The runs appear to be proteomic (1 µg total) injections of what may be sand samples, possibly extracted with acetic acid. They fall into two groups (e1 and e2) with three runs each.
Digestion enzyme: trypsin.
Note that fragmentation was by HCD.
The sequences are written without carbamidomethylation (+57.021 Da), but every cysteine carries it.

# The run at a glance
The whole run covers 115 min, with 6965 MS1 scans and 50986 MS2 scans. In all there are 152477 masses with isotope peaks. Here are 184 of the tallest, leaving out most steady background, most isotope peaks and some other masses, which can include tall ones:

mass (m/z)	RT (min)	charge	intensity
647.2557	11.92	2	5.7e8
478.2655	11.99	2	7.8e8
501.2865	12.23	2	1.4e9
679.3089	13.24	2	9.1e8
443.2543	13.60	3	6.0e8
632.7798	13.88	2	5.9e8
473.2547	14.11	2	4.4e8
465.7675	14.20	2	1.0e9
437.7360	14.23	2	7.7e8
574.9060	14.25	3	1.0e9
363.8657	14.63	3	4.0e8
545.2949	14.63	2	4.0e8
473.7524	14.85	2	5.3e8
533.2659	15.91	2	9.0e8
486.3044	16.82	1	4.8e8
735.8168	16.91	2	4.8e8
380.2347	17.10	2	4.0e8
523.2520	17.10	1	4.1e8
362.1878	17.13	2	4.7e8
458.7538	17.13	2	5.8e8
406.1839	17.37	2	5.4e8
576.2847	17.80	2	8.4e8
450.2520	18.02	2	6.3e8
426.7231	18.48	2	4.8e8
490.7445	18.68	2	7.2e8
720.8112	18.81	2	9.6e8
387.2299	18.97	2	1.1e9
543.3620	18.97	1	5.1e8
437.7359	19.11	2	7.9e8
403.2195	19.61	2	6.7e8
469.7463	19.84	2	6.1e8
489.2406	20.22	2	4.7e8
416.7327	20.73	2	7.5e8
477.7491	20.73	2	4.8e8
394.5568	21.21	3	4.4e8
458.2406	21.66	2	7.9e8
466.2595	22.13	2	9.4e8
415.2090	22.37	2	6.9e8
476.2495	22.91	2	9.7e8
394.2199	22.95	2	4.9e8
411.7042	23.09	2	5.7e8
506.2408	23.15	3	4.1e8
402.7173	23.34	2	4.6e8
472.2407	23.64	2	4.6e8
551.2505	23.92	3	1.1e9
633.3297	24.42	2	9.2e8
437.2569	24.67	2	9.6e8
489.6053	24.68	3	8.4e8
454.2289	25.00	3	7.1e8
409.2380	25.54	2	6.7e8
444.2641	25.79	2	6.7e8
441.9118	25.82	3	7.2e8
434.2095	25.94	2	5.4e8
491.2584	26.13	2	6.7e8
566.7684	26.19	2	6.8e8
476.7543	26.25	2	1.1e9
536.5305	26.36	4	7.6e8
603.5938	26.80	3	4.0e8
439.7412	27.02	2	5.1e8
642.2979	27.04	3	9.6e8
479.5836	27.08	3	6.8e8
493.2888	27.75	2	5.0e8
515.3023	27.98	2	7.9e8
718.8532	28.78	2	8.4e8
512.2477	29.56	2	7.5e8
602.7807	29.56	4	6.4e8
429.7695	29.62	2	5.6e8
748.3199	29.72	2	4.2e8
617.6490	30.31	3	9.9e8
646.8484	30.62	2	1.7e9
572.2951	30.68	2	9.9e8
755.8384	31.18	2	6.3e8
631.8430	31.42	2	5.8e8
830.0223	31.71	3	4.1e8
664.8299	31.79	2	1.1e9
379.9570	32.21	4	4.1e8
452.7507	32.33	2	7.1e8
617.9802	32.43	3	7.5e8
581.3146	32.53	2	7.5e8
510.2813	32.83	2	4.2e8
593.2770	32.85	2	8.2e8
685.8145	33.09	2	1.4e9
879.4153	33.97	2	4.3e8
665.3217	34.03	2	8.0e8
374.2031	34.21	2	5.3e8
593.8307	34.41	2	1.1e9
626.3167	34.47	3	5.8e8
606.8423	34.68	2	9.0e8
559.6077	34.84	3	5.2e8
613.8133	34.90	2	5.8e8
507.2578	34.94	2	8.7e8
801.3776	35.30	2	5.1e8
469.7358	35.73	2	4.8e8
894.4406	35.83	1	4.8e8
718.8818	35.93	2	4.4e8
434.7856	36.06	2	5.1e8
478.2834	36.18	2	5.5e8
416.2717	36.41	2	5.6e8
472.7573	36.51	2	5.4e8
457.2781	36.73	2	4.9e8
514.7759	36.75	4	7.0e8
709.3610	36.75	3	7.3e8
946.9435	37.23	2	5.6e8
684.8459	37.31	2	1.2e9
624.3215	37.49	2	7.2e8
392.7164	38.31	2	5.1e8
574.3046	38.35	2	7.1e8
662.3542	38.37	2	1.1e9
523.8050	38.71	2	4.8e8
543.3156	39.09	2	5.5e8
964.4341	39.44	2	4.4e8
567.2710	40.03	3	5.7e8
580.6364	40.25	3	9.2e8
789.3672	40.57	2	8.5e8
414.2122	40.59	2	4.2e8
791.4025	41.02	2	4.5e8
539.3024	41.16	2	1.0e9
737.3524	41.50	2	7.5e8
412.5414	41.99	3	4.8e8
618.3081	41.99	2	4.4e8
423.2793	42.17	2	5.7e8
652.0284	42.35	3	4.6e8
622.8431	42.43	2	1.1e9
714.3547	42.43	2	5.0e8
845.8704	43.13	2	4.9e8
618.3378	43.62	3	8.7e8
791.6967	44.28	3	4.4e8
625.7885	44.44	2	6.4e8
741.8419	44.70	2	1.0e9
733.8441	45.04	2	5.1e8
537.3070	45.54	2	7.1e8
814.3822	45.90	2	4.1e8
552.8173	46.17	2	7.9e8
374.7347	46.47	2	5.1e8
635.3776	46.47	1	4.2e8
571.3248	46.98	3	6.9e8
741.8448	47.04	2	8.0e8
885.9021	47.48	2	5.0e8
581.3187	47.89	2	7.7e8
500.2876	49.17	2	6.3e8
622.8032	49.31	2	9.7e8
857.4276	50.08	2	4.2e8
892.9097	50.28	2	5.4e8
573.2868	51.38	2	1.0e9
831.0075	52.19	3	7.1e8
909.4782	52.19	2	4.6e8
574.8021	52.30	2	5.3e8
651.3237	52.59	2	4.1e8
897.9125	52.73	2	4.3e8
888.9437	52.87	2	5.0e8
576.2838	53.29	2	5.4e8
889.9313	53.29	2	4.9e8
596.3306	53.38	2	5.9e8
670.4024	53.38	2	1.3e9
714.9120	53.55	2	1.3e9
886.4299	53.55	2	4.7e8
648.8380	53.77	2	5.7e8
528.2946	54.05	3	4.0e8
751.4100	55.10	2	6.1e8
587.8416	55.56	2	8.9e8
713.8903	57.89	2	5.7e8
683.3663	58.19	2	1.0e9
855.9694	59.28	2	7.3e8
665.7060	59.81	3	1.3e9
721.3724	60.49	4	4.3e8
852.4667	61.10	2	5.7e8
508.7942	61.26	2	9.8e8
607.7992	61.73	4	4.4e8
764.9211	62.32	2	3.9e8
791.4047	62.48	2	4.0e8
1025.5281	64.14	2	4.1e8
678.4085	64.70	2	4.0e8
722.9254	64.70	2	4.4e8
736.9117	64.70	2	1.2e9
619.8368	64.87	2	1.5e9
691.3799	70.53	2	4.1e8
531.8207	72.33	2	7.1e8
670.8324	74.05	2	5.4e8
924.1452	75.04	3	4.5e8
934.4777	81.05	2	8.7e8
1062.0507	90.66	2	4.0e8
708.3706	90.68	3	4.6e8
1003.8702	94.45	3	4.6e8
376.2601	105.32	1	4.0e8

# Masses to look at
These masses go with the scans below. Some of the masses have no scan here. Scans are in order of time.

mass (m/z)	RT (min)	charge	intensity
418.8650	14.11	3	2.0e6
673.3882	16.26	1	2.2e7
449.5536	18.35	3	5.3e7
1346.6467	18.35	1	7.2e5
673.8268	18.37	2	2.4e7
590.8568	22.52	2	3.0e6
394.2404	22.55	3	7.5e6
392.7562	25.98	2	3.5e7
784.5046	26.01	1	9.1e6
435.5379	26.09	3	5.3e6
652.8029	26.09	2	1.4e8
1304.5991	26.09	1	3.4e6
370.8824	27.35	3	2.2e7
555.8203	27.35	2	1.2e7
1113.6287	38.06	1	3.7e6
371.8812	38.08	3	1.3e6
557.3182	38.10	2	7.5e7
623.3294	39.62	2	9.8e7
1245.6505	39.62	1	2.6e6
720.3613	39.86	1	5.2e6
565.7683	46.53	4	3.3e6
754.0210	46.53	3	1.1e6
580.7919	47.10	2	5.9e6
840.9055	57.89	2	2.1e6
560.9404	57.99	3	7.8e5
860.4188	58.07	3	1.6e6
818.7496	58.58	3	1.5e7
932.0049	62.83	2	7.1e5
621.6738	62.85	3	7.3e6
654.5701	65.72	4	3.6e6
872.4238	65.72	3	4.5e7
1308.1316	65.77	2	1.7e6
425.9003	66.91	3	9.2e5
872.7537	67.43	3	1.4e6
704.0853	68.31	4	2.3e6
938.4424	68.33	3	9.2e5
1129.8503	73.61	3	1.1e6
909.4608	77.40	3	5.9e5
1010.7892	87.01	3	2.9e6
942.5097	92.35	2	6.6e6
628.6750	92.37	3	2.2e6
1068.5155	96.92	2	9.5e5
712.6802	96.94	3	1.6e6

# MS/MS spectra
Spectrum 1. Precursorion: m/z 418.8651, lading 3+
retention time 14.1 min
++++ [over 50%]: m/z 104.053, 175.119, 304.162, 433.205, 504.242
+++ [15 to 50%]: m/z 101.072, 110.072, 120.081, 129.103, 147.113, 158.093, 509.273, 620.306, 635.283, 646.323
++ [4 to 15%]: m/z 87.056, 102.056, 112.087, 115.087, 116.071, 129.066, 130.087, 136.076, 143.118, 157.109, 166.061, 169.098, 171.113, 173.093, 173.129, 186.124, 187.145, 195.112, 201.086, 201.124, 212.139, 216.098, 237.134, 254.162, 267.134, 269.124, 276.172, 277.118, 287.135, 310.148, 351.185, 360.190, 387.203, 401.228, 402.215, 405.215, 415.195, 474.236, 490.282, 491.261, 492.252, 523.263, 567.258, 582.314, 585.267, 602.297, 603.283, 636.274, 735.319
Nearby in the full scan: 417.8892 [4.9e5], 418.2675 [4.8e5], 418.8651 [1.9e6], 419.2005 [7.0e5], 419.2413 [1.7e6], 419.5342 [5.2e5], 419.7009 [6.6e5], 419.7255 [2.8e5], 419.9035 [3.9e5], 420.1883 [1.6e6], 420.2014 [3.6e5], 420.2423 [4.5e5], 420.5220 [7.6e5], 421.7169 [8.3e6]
Proposed peptide: KFESQMAEER
Probability: 0.99
Close rivals: none close
Peak assignments:
y4 504.24
immonium M 104.05
y1 175.12
y2 304.16
y3 433.21
immonium F 120.08
y5 635.28
immonium Q 101.07
b5 620.31
y1-NH3 158.09
immonium E 102.06
b4-H2O 474.24
internal-AE-CO 173.09
b3 405.22
y2-NH3 287.14
b5-NH3 603.28
y3-H2O 415.20
internal-SQ 216.10
b3-H2O 387.20
b4 492.25
immonium R-NH3 112.09
internal-AE 201.09
b5-H2O 602.30
internal-FE 277.12
b2 276.17
y1-H2O 157.11

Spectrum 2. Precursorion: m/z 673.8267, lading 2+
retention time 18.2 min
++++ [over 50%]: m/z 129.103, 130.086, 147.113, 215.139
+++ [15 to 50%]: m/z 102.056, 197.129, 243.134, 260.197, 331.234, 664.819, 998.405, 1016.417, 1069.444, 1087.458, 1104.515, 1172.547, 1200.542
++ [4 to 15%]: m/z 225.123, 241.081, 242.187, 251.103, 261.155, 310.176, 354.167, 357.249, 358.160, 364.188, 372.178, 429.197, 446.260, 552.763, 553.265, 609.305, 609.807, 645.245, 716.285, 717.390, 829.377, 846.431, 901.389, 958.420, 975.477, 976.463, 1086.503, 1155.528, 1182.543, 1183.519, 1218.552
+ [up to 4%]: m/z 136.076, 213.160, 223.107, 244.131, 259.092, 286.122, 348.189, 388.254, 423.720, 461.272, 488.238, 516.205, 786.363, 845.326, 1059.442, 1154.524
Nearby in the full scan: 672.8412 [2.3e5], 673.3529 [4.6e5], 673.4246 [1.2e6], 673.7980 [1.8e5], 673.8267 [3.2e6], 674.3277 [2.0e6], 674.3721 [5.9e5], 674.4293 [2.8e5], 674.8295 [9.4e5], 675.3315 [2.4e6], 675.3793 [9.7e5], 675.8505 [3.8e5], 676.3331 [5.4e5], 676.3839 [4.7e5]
Proposed peptide: ELEEERDDALK
Probability: 0.99
Close rivals: none close
Peak assignments:
y1 147.11
y1-NH3 130.09
a2 215.14
y1-H2O 129.10
precursor-H2O++ 664.82
b8 1016.42
b9 1087.46
b10 1200.54
y2 260.20
y3 331.23
y9 1104.52
a1 102.06
b2 243.13
a10 1172.55
b8-H2O 998.41
b9-H2O 1069.44
y10++ isotope 609.81
y4 446.26
y8 975.48
b2-H2O 225.12
y10++ 609.31
y9++ isotope 553.27
b7 901.39
y9-H2O 1086.50
b10-NH3 1183.52
y9++ 552.76
y7 846.43
y2-H2O 242.19
b3-H2O 354.17
y6 717.39
internal-EE-H2O 241.08
b3 372.18
internal-EE 259.09
y7++ 423.72
internal-ERDD 516.21
b6 786.36
y8++ 488.24

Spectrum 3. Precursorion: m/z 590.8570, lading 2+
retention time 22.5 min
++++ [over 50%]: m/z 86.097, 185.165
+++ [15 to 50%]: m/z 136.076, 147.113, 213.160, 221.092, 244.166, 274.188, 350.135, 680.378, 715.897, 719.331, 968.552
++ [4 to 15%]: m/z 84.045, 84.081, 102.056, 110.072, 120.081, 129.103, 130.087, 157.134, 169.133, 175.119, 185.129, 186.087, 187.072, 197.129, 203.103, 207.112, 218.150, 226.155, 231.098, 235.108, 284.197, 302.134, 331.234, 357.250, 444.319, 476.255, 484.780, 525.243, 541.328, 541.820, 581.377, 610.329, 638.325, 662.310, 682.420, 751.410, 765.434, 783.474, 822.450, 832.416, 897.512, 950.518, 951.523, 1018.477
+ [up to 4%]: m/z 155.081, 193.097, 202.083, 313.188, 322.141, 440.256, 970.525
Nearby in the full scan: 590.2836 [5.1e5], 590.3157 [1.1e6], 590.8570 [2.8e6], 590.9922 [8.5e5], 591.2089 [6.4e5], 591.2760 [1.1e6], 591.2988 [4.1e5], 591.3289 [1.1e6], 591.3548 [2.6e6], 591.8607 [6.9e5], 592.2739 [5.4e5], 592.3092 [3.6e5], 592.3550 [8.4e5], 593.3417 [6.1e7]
Proposed peptide: VIANTTHLLAK
Probability: 0.99
Close rivals: none close
Peak assignments:
a2 185.17
immonium L/I 86.10
y9 968.55
b2 213.16
y1 147.11
y1-H2O 129.10
immonium K-NH3 84.08
y8 897.51
internal-TT 203.10
y2 218.15
y1-NH3 130.09
y9++ 484.78
y9-NH3 951.52
immonium H 110.07
y7 783.47
y3 331.23
b3 284.20
y4 444.32
y5 581.38
internal-IA 185.13
y6 682.42
internal-IA-CO 157.13
internal-AN 186.09
y8-H2O++ 440.26

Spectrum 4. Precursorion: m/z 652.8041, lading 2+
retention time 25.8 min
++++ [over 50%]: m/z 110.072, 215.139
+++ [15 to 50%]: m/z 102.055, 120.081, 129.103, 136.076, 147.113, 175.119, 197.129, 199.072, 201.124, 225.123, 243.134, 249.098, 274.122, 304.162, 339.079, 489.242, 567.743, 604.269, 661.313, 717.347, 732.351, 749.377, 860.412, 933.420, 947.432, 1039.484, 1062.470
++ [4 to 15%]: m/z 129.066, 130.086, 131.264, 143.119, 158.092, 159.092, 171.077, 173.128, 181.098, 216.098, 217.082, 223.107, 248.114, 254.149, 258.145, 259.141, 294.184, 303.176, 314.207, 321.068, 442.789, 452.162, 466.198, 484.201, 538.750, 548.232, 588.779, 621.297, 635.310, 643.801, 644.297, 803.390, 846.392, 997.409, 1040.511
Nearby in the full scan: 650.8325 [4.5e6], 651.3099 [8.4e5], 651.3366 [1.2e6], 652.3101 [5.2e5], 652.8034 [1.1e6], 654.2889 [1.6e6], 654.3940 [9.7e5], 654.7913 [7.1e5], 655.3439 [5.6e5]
Proposed peptide: EIDSGAALEDER
Probability: 0.99
Close rivals: none close
Peak assignments:
a2 215.14
y10 1062.47
y1 175.12
a1 102.06
b2-H2O 225.12
y2 304.16
b2 243.13
y6 732.35
y8 860.41
y5 661.31
y9 947.43
b7 644.30
y4 548.23
y1-NH3 158.09
y7 803.39
precursor-H2O++ 643.80
internal-SGA 216.10
b5-H2O 484.20

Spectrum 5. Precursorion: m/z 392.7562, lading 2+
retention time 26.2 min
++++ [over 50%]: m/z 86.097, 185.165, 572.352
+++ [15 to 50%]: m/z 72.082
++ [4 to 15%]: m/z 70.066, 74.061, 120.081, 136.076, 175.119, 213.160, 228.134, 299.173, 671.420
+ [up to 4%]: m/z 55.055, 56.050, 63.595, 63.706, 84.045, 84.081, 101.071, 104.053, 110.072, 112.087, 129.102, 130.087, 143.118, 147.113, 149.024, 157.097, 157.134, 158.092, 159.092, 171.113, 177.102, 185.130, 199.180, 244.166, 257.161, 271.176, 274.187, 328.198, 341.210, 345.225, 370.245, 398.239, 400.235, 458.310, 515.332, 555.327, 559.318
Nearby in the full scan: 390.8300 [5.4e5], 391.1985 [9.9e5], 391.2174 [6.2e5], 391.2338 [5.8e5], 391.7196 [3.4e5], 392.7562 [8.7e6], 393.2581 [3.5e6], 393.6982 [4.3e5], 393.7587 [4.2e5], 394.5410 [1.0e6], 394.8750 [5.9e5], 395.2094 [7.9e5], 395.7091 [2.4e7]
Proposed peptide: LVGGLAVR
Probability: 0.99
Close rivals: none close
Peak assignments:
immonium L/I 86.10
y6 572.35
a2 185.17
immonium V 72.08
y7 671.42
y1 175.12
b2 213.16
internal-GGLA 299.17
internal-GGL 228.13
y2-NH3 257.16
y5 515.33
y3 345.23
internal-VG-CO 129.10
y3-NH3 328.20
y1-NH3 158.09
internal-LA-CO 157.13
internal-GL 171.11
y6-NH3 555.33
internal-GL-CO 143.12
immonium R-NH3 112.09
internal-VG 157.10
y2 274.19
y4 458.31
internal-LA 185.13

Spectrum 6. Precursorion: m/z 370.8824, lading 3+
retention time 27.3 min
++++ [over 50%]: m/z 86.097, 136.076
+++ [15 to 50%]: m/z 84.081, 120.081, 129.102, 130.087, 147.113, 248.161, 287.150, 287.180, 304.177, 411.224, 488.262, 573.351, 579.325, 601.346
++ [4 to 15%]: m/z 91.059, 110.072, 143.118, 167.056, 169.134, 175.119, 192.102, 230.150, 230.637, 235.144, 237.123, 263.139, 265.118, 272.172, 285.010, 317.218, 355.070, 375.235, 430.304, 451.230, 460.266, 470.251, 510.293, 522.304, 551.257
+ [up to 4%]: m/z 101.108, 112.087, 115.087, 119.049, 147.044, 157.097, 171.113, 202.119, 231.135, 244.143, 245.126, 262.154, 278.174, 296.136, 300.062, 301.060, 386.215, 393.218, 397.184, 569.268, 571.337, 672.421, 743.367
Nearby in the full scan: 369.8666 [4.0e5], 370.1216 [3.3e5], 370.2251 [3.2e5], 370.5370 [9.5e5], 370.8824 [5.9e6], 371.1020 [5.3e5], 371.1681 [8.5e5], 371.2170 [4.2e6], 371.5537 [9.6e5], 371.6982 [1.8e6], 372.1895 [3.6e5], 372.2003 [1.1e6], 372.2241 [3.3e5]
Proposed peptide: FRPSLVYTK
Probability: 0.99
Close rivals: none close
Peak assignments:
immonium L/I 86.10
immonium Y 136.08
y1 147.11
y2 248.16
a5 573.35
b4 488.26
y3 411.22
b5 601.35
immonium K-NH3 84.08
y1-H2O 129.10
immonium F 120.08
y1-NH3 130.09
b2-NH3 287.15
b2 304.18
b4-H2O 470.25
y4 510.29
y2-H2O 230.15
internal-YT-CO 237.12
a4 460.27
internal-VY-CO 235.14
internal-YT 265.12
internal-VY 263.14
y3-H2O 393.22
immonium K 101.11
immonium R-NH3 112.09
y2-NH3 231.14

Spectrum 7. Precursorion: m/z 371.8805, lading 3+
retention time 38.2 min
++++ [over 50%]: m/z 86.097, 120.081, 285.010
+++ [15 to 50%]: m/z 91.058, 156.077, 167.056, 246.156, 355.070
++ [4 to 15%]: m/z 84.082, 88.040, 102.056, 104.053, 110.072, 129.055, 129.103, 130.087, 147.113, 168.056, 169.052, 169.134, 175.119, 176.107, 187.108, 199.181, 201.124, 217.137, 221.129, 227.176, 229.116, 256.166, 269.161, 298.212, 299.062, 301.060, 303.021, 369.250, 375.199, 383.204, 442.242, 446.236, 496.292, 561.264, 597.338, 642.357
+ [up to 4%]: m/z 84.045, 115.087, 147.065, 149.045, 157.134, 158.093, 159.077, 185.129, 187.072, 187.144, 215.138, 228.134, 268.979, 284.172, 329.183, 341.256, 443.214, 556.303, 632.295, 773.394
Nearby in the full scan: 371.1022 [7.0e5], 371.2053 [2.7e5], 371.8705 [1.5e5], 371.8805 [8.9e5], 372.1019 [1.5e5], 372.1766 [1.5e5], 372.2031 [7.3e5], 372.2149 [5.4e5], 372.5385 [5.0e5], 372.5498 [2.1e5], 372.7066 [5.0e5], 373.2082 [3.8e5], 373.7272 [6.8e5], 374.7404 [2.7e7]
Proposed peptide: LIAALADAEAR
Probability: 0.99
Close rivals: none close
Peak assignments:
immonium L/I 86.10
y2 246.16
y1 175.12
a2 199.18
y4 446.24
b3 298.21
y3 375.20
immonium D 88.04
b2 227.18
internal-IAA 256.17
b4 369.25
y5 561.26
immonium E 102.06
y1-NH3 158.09
immonium E-H2O 84.05
y6 632.30
a4 341.26

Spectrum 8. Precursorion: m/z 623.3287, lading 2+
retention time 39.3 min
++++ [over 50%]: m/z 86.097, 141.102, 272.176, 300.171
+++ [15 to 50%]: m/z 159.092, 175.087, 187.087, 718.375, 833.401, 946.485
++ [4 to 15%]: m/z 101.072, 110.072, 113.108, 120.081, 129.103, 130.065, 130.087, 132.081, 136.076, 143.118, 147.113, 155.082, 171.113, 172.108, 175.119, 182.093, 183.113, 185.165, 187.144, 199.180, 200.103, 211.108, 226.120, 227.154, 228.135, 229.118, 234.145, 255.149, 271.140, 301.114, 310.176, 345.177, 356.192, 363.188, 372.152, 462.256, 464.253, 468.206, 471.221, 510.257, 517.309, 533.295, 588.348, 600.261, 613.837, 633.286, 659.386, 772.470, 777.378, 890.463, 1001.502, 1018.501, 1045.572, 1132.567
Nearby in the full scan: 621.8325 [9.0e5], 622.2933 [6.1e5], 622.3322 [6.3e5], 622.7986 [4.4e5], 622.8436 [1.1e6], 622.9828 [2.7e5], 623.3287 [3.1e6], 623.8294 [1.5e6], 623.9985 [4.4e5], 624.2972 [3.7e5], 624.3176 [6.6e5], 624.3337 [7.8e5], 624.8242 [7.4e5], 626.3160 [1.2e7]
Proposed peptide: LWIDGQAVESK
Probability: 0.99
Close rivals: none close
Peak assignments:
immonium L/I 86.10
a2 272.18
b2 300.17
y9 946.49
y8 833.40
immonium W 159.09
y7 718.38
immonium Q 101.07
y1 147.11
internal-DGQA 372.15
y2 234.15
y1-H2O 129.10
y3 363.19
y3-H2O 345.18
y4 462.26
y5 533.30
internal-GQAV 356.19
internal-DGQ 301.11
internal-QA 200.10
y1-NH3 130.09
internal-AV 171.11
internal-AV-CO 143.12
y10 1132.57
internal-QA-CO 172.11
internal-ID 229.12

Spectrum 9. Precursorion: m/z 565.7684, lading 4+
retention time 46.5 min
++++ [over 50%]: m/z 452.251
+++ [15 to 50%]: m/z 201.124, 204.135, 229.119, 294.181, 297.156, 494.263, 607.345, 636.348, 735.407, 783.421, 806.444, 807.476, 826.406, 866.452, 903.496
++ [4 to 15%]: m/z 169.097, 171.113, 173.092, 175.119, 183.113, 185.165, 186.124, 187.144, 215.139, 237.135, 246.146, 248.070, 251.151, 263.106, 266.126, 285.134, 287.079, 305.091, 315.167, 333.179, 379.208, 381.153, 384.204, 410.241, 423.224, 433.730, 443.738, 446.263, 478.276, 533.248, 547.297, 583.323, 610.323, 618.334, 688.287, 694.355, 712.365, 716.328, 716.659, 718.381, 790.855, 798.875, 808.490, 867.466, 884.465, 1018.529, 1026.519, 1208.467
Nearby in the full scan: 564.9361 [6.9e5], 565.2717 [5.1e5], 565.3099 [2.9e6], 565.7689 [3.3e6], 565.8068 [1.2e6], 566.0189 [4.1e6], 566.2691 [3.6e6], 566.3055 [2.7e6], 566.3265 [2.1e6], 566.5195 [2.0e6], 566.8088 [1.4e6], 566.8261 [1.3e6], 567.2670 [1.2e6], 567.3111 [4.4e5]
Proposed peptide: IGSCFVHFNGDSLNEHLEGK
Probability: 0.99
Close rivals: none close
Peak assignments:
y7 826.41
y2 204.14
y5 583.32
b2 171.11
y4 446.26
y14++ 798.88
y6 712.37
y3-H2O 315.17
y3 333.18
y19+++ isotope 716.66
y6-H2O 694.36
y19+++ 716.33
y9 1026.52
y2-H2O 186.12

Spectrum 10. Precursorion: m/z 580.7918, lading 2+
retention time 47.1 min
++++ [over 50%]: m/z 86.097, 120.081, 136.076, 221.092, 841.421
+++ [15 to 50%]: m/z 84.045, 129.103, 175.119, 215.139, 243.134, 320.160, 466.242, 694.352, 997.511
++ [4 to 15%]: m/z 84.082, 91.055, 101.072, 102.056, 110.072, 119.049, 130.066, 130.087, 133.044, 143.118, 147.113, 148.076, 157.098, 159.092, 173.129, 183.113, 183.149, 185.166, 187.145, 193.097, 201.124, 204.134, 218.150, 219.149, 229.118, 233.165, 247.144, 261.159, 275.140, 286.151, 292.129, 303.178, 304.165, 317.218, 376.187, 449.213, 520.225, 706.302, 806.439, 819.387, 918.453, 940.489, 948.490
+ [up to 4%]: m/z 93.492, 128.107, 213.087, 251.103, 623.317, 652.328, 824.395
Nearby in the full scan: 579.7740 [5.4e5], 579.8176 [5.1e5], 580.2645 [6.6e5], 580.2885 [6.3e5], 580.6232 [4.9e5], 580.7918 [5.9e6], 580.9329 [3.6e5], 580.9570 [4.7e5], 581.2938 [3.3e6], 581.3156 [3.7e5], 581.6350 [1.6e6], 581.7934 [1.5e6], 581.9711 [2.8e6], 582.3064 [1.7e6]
Proposed peptide: YGVFLDYQR
Probability: 0.99
Close rivals: none close
Peak assignments:
immonium Y 136.08
immonium L/I 86.10
y6 841.42
b2 221.09
immonium F 120.08
y5 694.35
y3 466.24
y8 997.51
y1 175.12
internal-GV-CO 129.10
immonium Q-NH3 84.05
b3 320.16
immonium Q 101.07
a2 193.10
internal-VF-CO 219.15
internal-FL-CO 233.17
internal-LD-CO 201.12
y7 940.49
y2-NH3 286.15
internal-VF 247.14
internal-FLD 376.19
internal-GVF 304.17
internal-FL 261.16
internal-LD 229.12
internal-YQ 292.13
internal-GV 157.10
y2 303.18
y6-NH3 824.40

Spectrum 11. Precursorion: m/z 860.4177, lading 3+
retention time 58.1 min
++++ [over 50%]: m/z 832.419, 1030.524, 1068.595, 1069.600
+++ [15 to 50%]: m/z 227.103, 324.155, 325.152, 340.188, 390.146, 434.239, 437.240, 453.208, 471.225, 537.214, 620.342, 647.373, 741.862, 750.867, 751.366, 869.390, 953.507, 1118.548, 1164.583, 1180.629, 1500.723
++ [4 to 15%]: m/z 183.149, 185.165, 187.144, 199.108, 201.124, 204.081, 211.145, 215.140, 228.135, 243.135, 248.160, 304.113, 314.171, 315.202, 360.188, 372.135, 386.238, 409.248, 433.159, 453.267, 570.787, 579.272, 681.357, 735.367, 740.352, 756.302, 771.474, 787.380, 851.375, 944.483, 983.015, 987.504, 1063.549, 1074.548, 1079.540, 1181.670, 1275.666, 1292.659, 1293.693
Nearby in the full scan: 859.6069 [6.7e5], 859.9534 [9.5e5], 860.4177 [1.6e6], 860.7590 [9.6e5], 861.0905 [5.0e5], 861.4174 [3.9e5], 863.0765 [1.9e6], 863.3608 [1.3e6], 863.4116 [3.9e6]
Proposed peptide: TSDEPPEIPLPSGTQPTPDSVWTK
Probability: 0.90
Close rivals: none close
Peak assignments:
y9 1030.52
y7 832.42
b8 869.39
internal-PPEI 437.24
y14++ isotope 751.37
y3 434.24
y14++ 750.87
y5 620.34
internal-EPP 324.16
y14 1500.72
internal-PEI 340.19
internal-PPEIPL 647.37
y14-H2O++ 741.86
b10 1079.54
y10-H2O++ 570.79
b8-H2O 851.38
b7 756.30
b3 304.11
internal-EIPL 453.27
y6 735.37
b4 433.16
y2 248.16

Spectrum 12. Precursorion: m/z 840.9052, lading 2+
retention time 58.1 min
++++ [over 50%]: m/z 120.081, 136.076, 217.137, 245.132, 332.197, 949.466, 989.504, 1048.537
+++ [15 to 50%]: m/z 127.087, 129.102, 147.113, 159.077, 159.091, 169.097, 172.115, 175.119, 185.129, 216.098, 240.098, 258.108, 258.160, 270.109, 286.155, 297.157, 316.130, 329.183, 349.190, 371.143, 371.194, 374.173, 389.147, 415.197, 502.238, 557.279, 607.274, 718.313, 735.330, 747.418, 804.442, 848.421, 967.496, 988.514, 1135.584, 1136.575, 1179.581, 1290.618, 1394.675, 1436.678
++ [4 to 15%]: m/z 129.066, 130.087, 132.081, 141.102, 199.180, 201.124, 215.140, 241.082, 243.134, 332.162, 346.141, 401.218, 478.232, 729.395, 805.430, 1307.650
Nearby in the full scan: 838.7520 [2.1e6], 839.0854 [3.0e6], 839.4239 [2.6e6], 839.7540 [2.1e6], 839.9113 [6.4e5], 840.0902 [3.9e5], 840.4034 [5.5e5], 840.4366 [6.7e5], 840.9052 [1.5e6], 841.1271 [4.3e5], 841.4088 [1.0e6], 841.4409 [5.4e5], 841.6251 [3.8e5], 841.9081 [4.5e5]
Proposed peptide: MLEQMVTLQEEAMK
Probability: 0.99
Close rivals: none close
Peak assignments:
a2 217.14
y8 949.47
y9 1048.54
b2 245.13
y10 1179.58
y1 147.11
y6 735.33
b3 374.17
y7 848.42
internal-LEQ 371.19
y1-H2O 129.10
y11-NH3 1290.62
b4 502.24
y5 607.27
y12 1436.68
internal-EQM 389.15
y3 349.19
y6-NH3 718.31
y1-NH3 130.09
y11 1307.65
y4 478.23
y3-NH3 332.16

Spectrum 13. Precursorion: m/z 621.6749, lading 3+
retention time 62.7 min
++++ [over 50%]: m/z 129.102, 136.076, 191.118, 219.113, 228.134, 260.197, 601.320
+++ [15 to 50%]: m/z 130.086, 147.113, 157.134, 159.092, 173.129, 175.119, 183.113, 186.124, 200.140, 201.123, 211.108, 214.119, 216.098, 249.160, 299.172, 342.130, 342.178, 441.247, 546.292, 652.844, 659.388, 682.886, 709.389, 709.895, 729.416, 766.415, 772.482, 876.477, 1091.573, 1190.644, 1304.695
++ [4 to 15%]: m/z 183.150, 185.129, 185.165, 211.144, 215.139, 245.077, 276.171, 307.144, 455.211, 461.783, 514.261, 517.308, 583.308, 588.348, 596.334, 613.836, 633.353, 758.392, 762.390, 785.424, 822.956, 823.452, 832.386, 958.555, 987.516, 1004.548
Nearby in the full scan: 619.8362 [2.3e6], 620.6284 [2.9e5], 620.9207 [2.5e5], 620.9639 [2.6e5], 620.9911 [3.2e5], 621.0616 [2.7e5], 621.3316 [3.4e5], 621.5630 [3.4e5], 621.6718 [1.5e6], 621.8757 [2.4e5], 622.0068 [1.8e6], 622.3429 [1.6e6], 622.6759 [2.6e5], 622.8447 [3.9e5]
Proposed peptide: FAINLNVSQFKPEDLK
Probability: 0.99
Close rivals: none close
Peak assignments:
y5 601.32
a2 191.12
internal-IN 228.13
b2 219.11
y2 260.20
y1-H2O 129.10
y9 1091.57
y1 147.11
internal-IN-CO 200.14
y7 876.48
y1-NH3 130.09
internal-NV-CO 186.12
internal-PED 342.13
y13++ 766.42
y6 729.42
internal-AI-CO 157.13
internal-NLN 342.18
y12++ isotope 709.90
y10 1190.64
y12++ 709.39
y11++ 652.84
y11 1304.70
internal-SQ 216.10
internal-NV 214.12
internal-AIN 299.17
internal-NLNV 441.25
y9++ 546.29
internal-PEDL 455.21
internal-AI 185.13
y5-H2O 583.31
y8 1004.55
y14++ isotope 823.45
internal-FK 276.17
internal-ED 245.08
y14++ 822.96

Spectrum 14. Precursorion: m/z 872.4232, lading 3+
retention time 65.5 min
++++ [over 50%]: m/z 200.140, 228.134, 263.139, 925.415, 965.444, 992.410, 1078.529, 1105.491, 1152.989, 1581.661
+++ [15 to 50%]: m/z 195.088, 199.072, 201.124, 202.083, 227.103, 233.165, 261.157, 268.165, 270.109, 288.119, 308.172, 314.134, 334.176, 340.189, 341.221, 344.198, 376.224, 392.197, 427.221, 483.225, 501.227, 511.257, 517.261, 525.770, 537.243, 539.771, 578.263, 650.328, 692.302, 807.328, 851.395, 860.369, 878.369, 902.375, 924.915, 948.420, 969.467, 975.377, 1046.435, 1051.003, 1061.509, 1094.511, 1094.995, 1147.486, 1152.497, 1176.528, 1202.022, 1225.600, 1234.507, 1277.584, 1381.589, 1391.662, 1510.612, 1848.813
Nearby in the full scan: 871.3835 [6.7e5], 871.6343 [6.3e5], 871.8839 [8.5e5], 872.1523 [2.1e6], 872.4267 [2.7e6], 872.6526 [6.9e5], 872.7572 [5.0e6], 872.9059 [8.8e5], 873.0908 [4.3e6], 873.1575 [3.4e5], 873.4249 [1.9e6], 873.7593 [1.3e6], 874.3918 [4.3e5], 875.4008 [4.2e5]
Proposed peptide: GHLDNISNNLFLTAINADNGEMNK
Probability: 0.99
Close rivals: none close
Peak assignments:
internal-NI-CO 200.14
y9 992.41
b9 965.44
b10 1078.53
internal-NI 228.13
y10 1105.49
y8 878.37
b6 650.33
b9++ 483.23
b11 1225.60
y7 807.33
y12 1277.58
y6 692.30
b10++ 539.77
y2 261.16
y11 1176.53
y3 392.20
b2 195.09
internal-IS 201.12
y8-H2O 860.37
y5 578.26
b3 308.17
b10-NH3 1061.51
b8 851.40
y9-NH3 975.38
b5 537.24
b9-NH3 948.42
internal-SN 202.08

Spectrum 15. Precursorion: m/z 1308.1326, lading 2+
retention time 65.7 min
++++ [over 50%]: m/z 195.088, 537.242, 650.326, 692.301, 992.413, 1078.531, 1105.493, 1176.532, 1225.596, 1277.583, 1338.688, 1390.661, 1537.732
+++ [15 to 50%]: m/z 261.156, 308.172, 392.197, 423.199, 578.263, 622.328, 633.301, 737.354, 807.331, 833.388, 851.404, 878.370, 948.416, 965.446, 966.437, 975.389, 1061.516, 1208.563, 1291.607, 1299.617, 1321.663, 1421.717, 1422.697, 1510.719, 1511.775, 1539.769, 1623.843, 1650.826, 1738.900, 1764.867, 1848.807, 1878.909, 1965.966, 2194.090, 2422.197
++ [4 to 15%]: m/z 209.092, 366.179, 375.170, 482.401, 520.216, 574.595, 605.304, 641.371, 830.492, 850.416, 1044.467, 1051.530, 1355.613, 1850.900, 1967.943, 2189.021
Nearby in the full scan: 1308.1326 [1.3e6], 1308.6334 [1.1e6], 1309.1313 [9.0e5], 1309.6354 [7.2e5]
The same neutral mass as scan 14, at another charge and at about the same time. Recurring here: scan 14's y5, y6, y7, y8, y9, y10, y11 and y12.
Proposed peptide: GHLDNISNNLFLTAINADNGEMNK
Probability: 0.99
Close rivals: none close
Peak assignments:
y9 992.41
b6 650.33
b2 195.09
y6 692.30
y12 1277.58
b11 1225.60
b12 1338.69
y14 1537.73
y10 1105.49
b10 1078.53
y11 1176.53
y13 1390.66
b5 537.24
b3 308.17
y5 578.26
y7 807.33
b9 965.45
y8 878.37
b4 423.20
y3 392.20
a6 622.33
b15 1623.84
b11-NH3 1208.56
b7 737.35
b6-NH3 633.30
precursor-NH3++ 1299.62
y2 261.16
b13-H2O 1421.72
y9-NH3 975.39
b8 851.40
b12-NH3 1321.66
b13-NH3 1422.70
b9-NH3 948.42
b8-H2O 833.39
y15 1650.83
y16 1764.87
y17 1878.91
b5-NH3 520.22
internal-HLD 366.18
y3-NH3 375.17

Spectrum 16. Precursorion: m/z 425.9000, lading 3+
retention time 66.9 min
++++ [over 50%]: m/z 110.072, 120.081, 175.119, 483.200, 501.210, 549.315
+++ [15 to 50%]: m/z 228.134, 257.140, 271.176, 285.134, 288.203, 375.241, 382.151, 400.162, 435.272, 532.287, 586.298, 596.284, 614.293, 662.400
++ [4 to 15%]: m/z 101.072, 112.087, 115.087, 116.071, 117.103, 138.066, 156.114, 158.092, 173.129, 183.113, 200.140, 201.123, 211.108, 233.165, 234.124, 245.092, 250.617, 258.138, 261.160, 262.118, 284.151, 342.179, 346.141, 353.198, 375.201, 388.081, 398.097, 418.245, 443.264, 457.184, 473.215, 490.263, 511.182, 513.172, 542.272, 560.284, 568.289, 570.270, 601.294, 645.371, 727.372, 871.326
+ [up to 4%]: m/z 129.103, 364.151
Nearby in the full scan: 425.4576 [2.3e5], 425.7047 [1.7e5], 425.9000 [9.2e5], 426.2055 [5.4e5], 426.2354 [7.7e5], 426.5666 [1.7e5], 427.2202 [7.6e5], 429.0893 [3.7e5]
Proposed peptide: HFDTILNFLR
Probability: 0.99
Close rivals: none close
Peak assignments:
y4 549.32
y1 175.12
immonium H 110.07
immonium F 120.08
b4 501.21
b4-H2O 483.20
y5 662.40
b2 285.13
internal-LN 228.13
y3 435.27
y2 288.20
b3-H2O 382.15
y4-NH3 532.29
a2 257.14
b3 400.16
b5-H2O 596.28
y2-NH3 271.18
b5 614.29
a5 586.30
internal-NF-CO 234.12
y5-NH3 645.37
y1-NH3 158.09
internal-NF 262.12
immonium R-NH3 112.09
internal-LNF 375.20
internal-FL-CO 233.17
internal-LN-CO 200.14
b6 727.37
y3-NH3 418.25
internal-FDT-H2O 346.14
internal-FL 261.16
a4 473.22
internal-FDT 364.15

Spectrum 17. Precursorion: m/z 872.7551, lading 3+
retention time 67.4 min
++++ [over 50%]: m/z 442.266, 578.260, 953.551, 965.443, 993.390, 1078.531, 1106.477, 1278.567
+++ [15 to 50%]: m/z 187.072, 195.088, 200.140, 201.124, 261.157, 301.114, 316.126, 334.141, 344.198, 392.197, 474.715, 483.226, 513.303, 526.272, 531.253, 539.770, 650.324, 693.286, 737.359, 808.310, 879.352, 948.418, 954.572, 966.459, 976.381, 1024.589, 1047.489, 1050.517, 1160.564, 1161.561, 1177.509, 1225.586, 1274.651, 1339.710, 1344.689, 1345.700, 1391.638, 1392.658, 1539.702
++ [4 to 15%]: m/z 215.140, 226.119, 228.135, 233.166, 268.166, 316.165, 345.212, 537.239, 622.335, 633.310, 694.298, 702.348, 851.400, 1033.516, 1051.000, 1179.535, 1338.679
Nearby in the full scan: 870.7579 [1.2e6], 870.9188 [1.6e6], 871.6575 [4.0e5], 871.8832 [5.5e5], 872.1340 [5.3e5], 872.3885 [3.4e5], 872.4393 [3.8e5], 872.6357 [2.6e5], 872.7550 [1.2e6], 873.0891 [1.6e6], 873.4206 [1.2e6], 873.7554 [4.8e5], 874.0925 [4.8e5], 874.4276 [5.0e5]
Relative to scan 15, the neutral mass is about 0.99 Da heavier. The peaks in common include that scan's b8, b9, b10, b11, b12, y2, y3 and y5. Shifted by that mass: scan 15's y6 to 693.29, y7 to 808.31, y8 to 879.35, y9 to 993.39, y10 to 1106.48.
Proposed peptide: GHLDNISNNLFLTAINADN[Deamidated]GEMNK
Probability: 0.99
Close rivals: none close
Peak assignments:
y9 993.39
b9 965.44
b10 1078.53
y10 1106.48
y12 1278.57
y5 578.26
b10++ 539.77
y8 879.35
b11 1225.59
y2 261.16
b6 650.32
b9++ 483.23
y7 808.31
y11 1177.51
y6 693.29
b2 195.09
internal-NI-CO 200.14
internal-NAD 301.11
b9-NH3 948.42
y3 392.20
b10-NH3++ 531.25
y9-NH3 976.38
internal-AD 187.07
y13 1391.64
internal-IS 201.12
b9-NH3++ 474.72
b7 737.36
internal-SNN 316.13
b8 851.40
internal-LT 215.14
b5 537.24
b12 1338.68
b6-NH3 633.31
internal-NI 228.14

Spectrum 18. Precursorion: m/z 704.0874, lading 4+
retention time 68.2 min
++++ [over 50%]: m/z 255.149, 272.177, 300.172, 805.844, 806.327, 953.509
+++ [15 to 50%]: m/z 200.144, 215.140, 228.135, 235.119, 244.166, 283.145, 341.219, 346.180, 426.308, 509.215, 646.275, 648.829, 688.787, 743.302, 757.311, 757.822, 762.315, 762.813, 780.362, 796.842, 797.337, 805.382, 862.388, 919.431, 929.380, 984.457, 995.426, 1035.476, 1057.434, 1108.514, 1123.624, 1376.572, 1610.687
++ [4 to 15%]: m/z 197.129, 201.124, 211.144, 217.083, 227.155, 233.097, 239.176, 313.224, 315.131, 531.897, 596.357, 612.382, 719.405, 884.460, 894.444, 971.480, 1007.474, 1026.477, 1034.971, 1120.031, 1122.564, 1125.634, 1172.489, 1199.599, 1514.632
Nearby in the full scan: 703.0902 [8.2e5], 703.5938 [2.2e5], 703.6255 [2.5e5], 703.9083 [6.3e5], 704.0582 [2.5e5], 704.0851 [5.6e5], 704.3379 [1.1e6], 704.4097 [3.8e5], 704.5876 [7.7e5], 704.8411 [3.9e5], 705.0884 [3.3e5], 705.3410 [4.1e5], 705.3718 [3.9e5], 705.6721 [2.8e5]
Proposed peptide: WLTSSGLTMLLPHGFDGAGPEHSSCR
Probability: 0.99
Close rivals: none close
Peak assignments:
a2 272.18
y15++ 805.84
b2 300.17
y8 929.38
y14++ 757.31
y4 509.22
y19++ isotope 1035.48
y13 1376.57
y10 1057.43
y15 1610.69
y16++ 862.39
y15-NH3++ 797.34
internal-PH 235.12
y5 646.28
internal-LTM 346.18
y15-H2O++ 796.84
y18++ 984.46
y13++ 688.79
internal-LT 215.14
y19++ 1034.97
y21++ 1120.03
internal-TM 233.10
y11 1172.49
internal-LP 211.14
internal-LT-H2O 197.13
y19-NH3++ 1026.48
y5-NH3++ 315.13
b19++ 971.48

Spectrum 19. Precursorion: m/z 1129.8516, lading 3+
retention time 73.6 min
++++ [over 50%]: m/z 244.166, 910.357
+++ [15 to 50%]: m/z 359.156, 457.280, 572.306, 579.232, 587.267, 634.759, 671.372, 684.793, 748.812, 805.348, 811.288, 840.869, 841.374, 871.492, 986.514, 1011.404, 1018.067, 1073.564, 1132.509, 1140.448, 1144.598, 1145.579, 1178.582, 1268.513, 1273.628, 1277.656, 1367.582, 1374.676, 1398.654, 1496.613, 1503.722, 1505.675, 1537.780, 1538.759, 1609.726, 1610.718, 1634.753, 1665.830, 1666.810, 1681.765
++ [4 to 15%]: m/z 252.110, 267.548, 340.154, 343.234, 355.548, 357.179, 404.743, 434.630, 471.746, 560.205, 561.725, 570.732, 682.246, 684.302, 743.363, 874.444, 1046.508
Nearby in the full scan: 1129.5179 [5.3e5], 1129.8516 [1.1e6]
Proposed peptide: NHGEDEEVTEQVELAAMETEASDSIVDNVPK isolated at M+2
Probability: 0.99
Close rivals: none close
Peak assignments:
y2 244.17
b8 910.36
b11 1268.51
y5 572.31
b13++ 748.81
b11++ 634.76
y13 1374.68
b10 1140.45
b14 isotope 1610.72
y10 1073.56
b7 811.29
b13 1496.61
y11 1144.60
b15++ isotope 841.37
y12 1273.63
y14 1503.72
y4 457.28
y15 1634.75
b14++ 805.35
internal-TEQ 359.16
y6 671.37
b12 1367.58
y8 871.49
b14 1609.73
b9 1011.40
b15++ 840.87
y9 986.51
internal-EQV 357.18
b10-H2O++ 561.73
b10++ 570.73
b2 252.11
b12++ 684.30
y3 343.23
y14-H2O++ 743.36
b6 682.25

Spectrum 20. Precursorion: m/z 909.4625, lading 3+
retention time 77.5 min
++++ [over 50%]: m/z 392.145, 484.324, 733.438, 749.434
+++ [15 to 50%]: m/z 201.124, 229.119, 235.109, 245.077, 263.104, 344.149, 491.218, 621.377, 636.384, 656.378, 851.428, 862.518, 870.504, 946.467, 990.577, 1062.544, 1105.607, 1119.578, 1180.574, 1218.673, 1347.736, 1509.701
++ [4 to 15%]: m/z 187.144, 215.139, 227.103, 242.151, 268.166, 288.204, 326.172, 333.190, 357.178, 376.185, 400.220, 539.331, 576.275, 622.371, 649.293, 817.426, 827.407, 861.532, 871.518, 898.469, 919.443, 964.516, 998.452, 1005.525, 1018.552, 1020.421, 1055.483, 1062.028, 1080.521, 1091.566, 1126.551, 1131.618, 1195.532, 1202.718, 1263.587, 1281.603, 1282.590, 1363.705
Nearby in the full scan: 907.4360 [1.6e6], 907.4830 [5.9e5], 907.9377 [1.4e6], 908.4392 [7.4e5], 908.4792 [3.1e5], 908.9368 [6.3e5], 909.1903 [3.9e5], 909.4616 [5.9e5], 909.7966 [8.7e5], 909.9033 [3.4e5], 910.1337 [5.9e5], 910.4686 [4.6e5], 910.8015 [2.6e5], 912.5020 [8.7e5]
Proposed peptide: FDEVIDFIDDGEEVIEKPPPPAVR
Probability: 0.90
Close rivals: none close
Peak assignments:
y7 733.44
b3 392.15
b2 263.10
y9 990.58
b4 491.22
a2 235.11
y6 636.38
internal-DEV 344.15
y11 1202.72
y5 539.33
internal-IDF 376.19
y8 861.53
internal-PAV 268.17
y19++ 1062.03

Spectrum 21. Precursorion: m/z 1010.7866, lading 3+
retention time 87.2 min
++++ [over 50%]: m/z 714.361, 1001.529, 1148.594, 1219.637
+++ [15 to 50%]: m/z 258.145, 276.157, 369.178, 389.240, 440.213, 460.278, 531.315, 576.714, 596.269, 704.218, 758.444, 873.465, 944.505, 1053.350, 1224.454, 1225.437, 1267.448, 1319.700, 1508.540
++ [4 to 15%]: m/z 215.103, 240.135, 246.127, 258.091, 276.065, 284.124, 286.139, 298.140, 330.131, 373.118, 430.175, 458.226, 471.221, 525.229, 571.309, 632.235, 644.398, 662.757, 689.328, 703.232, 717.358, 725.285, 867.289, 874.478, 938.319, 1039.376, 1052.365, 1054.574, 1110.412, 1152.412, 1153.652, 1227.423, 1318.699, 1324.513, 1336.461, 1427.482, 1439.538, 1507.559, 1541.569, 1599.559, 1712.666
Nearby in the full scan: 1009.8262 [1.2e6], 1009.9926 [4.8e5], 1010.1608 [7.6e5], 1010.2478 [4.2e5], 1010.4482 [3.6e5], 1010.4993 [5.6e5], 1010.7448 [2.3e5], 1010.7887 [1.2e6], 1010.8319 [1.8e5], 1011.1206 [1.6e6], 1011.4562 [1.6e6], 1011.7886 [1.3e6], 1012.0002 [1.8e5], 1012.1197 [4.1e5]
Proposed peptide: TAPCN[Deamidated]SEDYADVDCLVAFGADNIAAIEK
Probability: 0.95
Close rivals: none close
Peak assignments:
y10 1001.53
y12 1219.64
y11 1148.59
y5 531.32
y4 460.28
b11 1225.44
y8 873.47
y2-H2O 258.15
y9 944.51
y2 276.16
y3 389.24
internal-PCN[Deamidated]SED 704.22
y7 758.44
y13 isotope 1319.70
y13 1318.70
b9 1039.38
b10 1110.41
internal-CN[Deamidated] 276.07
internal-PC 258.09
b13 1439.54
b12 1324.51
internal-DV 215.10
b15 1712.67
b14 1599.56
y6 644.40
internal-PCN[Deamidated] 373.12
internal-DVD 330.13
b6 632.24
internal-ADV 286.14
b4 430.18

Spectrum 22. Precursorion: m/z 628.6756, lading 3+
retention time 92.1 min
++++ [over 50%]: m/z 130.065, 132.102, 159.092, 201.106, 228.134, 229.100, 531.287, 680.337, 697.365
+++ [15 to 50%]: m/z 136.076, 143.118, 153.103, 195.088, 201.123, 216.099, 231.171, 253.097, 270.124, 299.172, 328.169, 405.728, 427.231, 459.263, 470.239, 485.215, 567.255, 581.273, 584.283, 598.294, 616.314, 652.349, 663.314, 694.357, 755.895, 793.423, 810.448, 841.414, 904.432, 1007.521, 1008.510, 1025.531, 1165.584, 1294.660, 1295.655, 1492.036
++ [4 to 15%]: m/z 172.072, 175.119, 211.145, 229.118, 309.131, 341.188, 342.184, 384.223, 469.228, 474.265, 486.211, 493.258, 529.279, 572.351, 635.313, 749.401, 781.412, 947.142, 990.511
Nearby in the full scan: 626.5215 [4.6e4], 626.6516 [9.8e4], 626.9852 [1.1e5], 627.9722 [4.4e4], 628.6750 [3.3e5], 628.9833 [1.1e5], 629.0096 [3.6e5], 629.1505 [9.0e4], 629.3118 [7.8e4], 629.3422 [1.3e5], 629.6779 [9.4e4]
Proposed peptide: INAQGNVLSQWTLPMVL
Probability: 0.99
Close rivals: none close
Peak assignments:
internal-PM 229.10
immonium W 159.09
b7 697.37
internal-PM-CO 201.11
y1 132.10
b7-NH3 680.34
b2 228.13
y2 231.17
b3 299.17
y4 459.26
internal-PMV 328.17
b6-NH3 581.27
b6 598.29
internal-SQ 216.10
b4 427.23
b8-NH3 793.42
b8 810.45
b10-NH3 1008.51
b10 1025.53
b10-H2O 1007.52
internal-LS 201.12
b12-H2O isotope 1295.66
b12-H2O 1294.66
internal-LPM 342.18
y5 572.35
internal-QWTL 529.28
internal-GNVL 384.22
internal-GN 172.07
internal-LP 211.15

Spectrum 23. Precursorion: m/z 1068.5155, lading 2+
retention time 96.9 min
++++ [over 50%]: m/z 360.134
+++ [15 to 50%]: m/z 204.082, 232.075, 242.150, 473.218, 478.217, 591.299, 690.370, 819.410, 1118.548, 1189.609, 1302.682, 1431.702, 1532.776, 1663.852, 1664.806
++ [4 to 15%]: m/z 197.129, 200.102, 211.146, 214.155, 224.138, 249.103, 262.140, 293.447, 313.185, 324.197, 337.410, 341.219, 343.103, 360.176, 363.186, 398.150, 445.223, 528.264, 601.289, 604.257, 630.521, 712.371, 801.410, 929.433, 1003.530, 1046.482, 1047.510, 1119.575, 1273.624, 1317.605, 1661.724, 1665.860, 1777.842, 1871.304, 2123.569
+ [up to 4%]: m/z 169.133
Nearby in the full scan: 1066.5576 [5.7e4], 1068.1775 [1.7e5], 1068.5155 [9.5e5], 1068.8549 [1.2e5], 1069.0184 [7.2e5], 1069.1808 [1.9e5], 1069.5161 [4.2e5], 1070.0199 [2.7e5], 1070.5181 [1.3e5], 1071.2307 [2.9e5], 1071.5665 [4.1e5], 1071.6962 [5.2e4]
Proposed peptide: CAQLMTELADALEVLDTDK
Probability: 0.99
Close rivals: none close
Peak assignments:
b3 360.13
y11 1189.61
y14 1532.78
b4 473.22
y10 1118.55
y12 1302.68
b2 232.08
y4 478.22
y6 690.37
y5 591.30
y13 1431.70
internal-QL 242.15
a2 204.08
y7 819.41
internal-QL-CO 214.16
y3 363.19
b5 604.26
a4 445.22
y9 1003.53
b12 1317.61
b8-H2O 929.43
y2 262.14
internal-AQ 200.10
y7-H2O 801.41
b3-NH3 343.10
internal-AQL 313.19

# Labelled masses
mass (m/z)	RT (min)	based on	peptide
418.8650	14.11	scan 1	KFESQMAEER
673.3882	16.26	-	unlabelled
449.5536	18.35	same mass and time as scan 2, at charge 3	ELEEERDDALK
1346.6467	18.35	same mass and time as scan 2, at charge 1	ELEEERDDALK
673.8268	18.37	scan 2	ELEEERDDALK
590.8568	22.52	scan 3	VIANTTHLLAK
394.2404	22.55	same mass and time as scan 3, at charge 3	VIANTTHLLAK
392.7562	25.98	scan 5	LVGGLAVR
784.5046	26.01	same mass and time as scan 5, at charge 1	LVGGLAVR
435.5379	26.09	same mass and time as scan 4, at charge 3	EIDSGAALEDER
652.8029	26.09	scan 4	EIDSGAALEDER
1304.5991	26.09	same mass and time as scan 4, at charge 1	EIDSGAALEDER
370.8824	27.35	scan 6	FRPSLVYTK
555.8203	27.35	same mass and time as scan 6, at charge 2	FRPSLVYTK
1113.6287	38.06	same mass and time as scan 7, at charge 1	LIAALADAEAR
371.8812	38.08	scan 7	LIAALADAEAR
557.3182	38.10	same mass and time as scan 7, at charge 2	LIAALADAEAR
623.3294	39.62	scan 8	LWIDGQAVESK
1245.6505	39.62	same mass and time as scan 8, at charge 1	LWIDGQAVESK
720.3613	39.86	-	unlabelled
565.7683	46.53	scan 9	IGSCFVHFNGDSLNEHLEGK
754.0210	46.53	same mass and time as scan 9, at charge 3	IGSCFVHFNGDSLNEHLEGK
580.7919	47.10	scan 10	YGVFLDYQR
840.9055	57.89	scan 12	MLEQMVTLQEEAMK
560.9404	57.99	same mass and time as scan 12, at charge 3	MLEQMVTLQEEAMK
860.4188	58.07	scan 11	TSDEPPEIPLPSGTQPTPDSVWTK
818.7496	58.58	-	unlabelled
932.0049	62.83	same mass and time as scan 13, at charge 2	FAINLNVSQFKPEDLK
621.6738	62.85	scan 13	FAINLNVSQFKPEDLK
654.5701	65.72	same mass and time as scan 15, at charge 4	GHLDNISNNLFLTAINADNGEMNK
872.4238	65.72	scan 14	GHLDNISNNLFLTAINADNGEMNK
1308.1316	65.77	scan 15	GHLDNISNNLFLTAINADNGEMNK
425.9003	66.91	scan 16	HFDTILNFLR
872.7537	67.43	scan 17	GHLDNISNNLFLTAINADN[Deamidated]GEMNK
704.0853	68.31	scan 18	WLTSSGLTMLLPHGFDGAGPEHSSCR
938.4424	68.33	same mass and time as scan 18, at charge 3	WLTSSGLTMLLPHGFDGAGPEHSSCR
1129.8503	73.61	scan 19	NHGEDEEVTEQVELAAMETEASDSIVDNVPK isolated at M+2
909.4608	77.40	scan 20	FDEVIDFIDDGEEVIEKPPPPAVR
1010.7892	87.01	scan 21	TAPCN[Deamidated]SEDYADVDCLVAFGADNIAAIEK
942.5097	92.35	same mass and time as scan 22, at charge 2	INAQGNVLSQWTLPMVL
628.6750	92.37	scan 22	INAQGNVLSQWTLPMVL
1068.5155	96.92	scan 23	CAQLMTELADALEVLDTDK
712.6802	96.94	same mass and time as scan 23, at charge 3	CAQLMTELADALEVLDTDK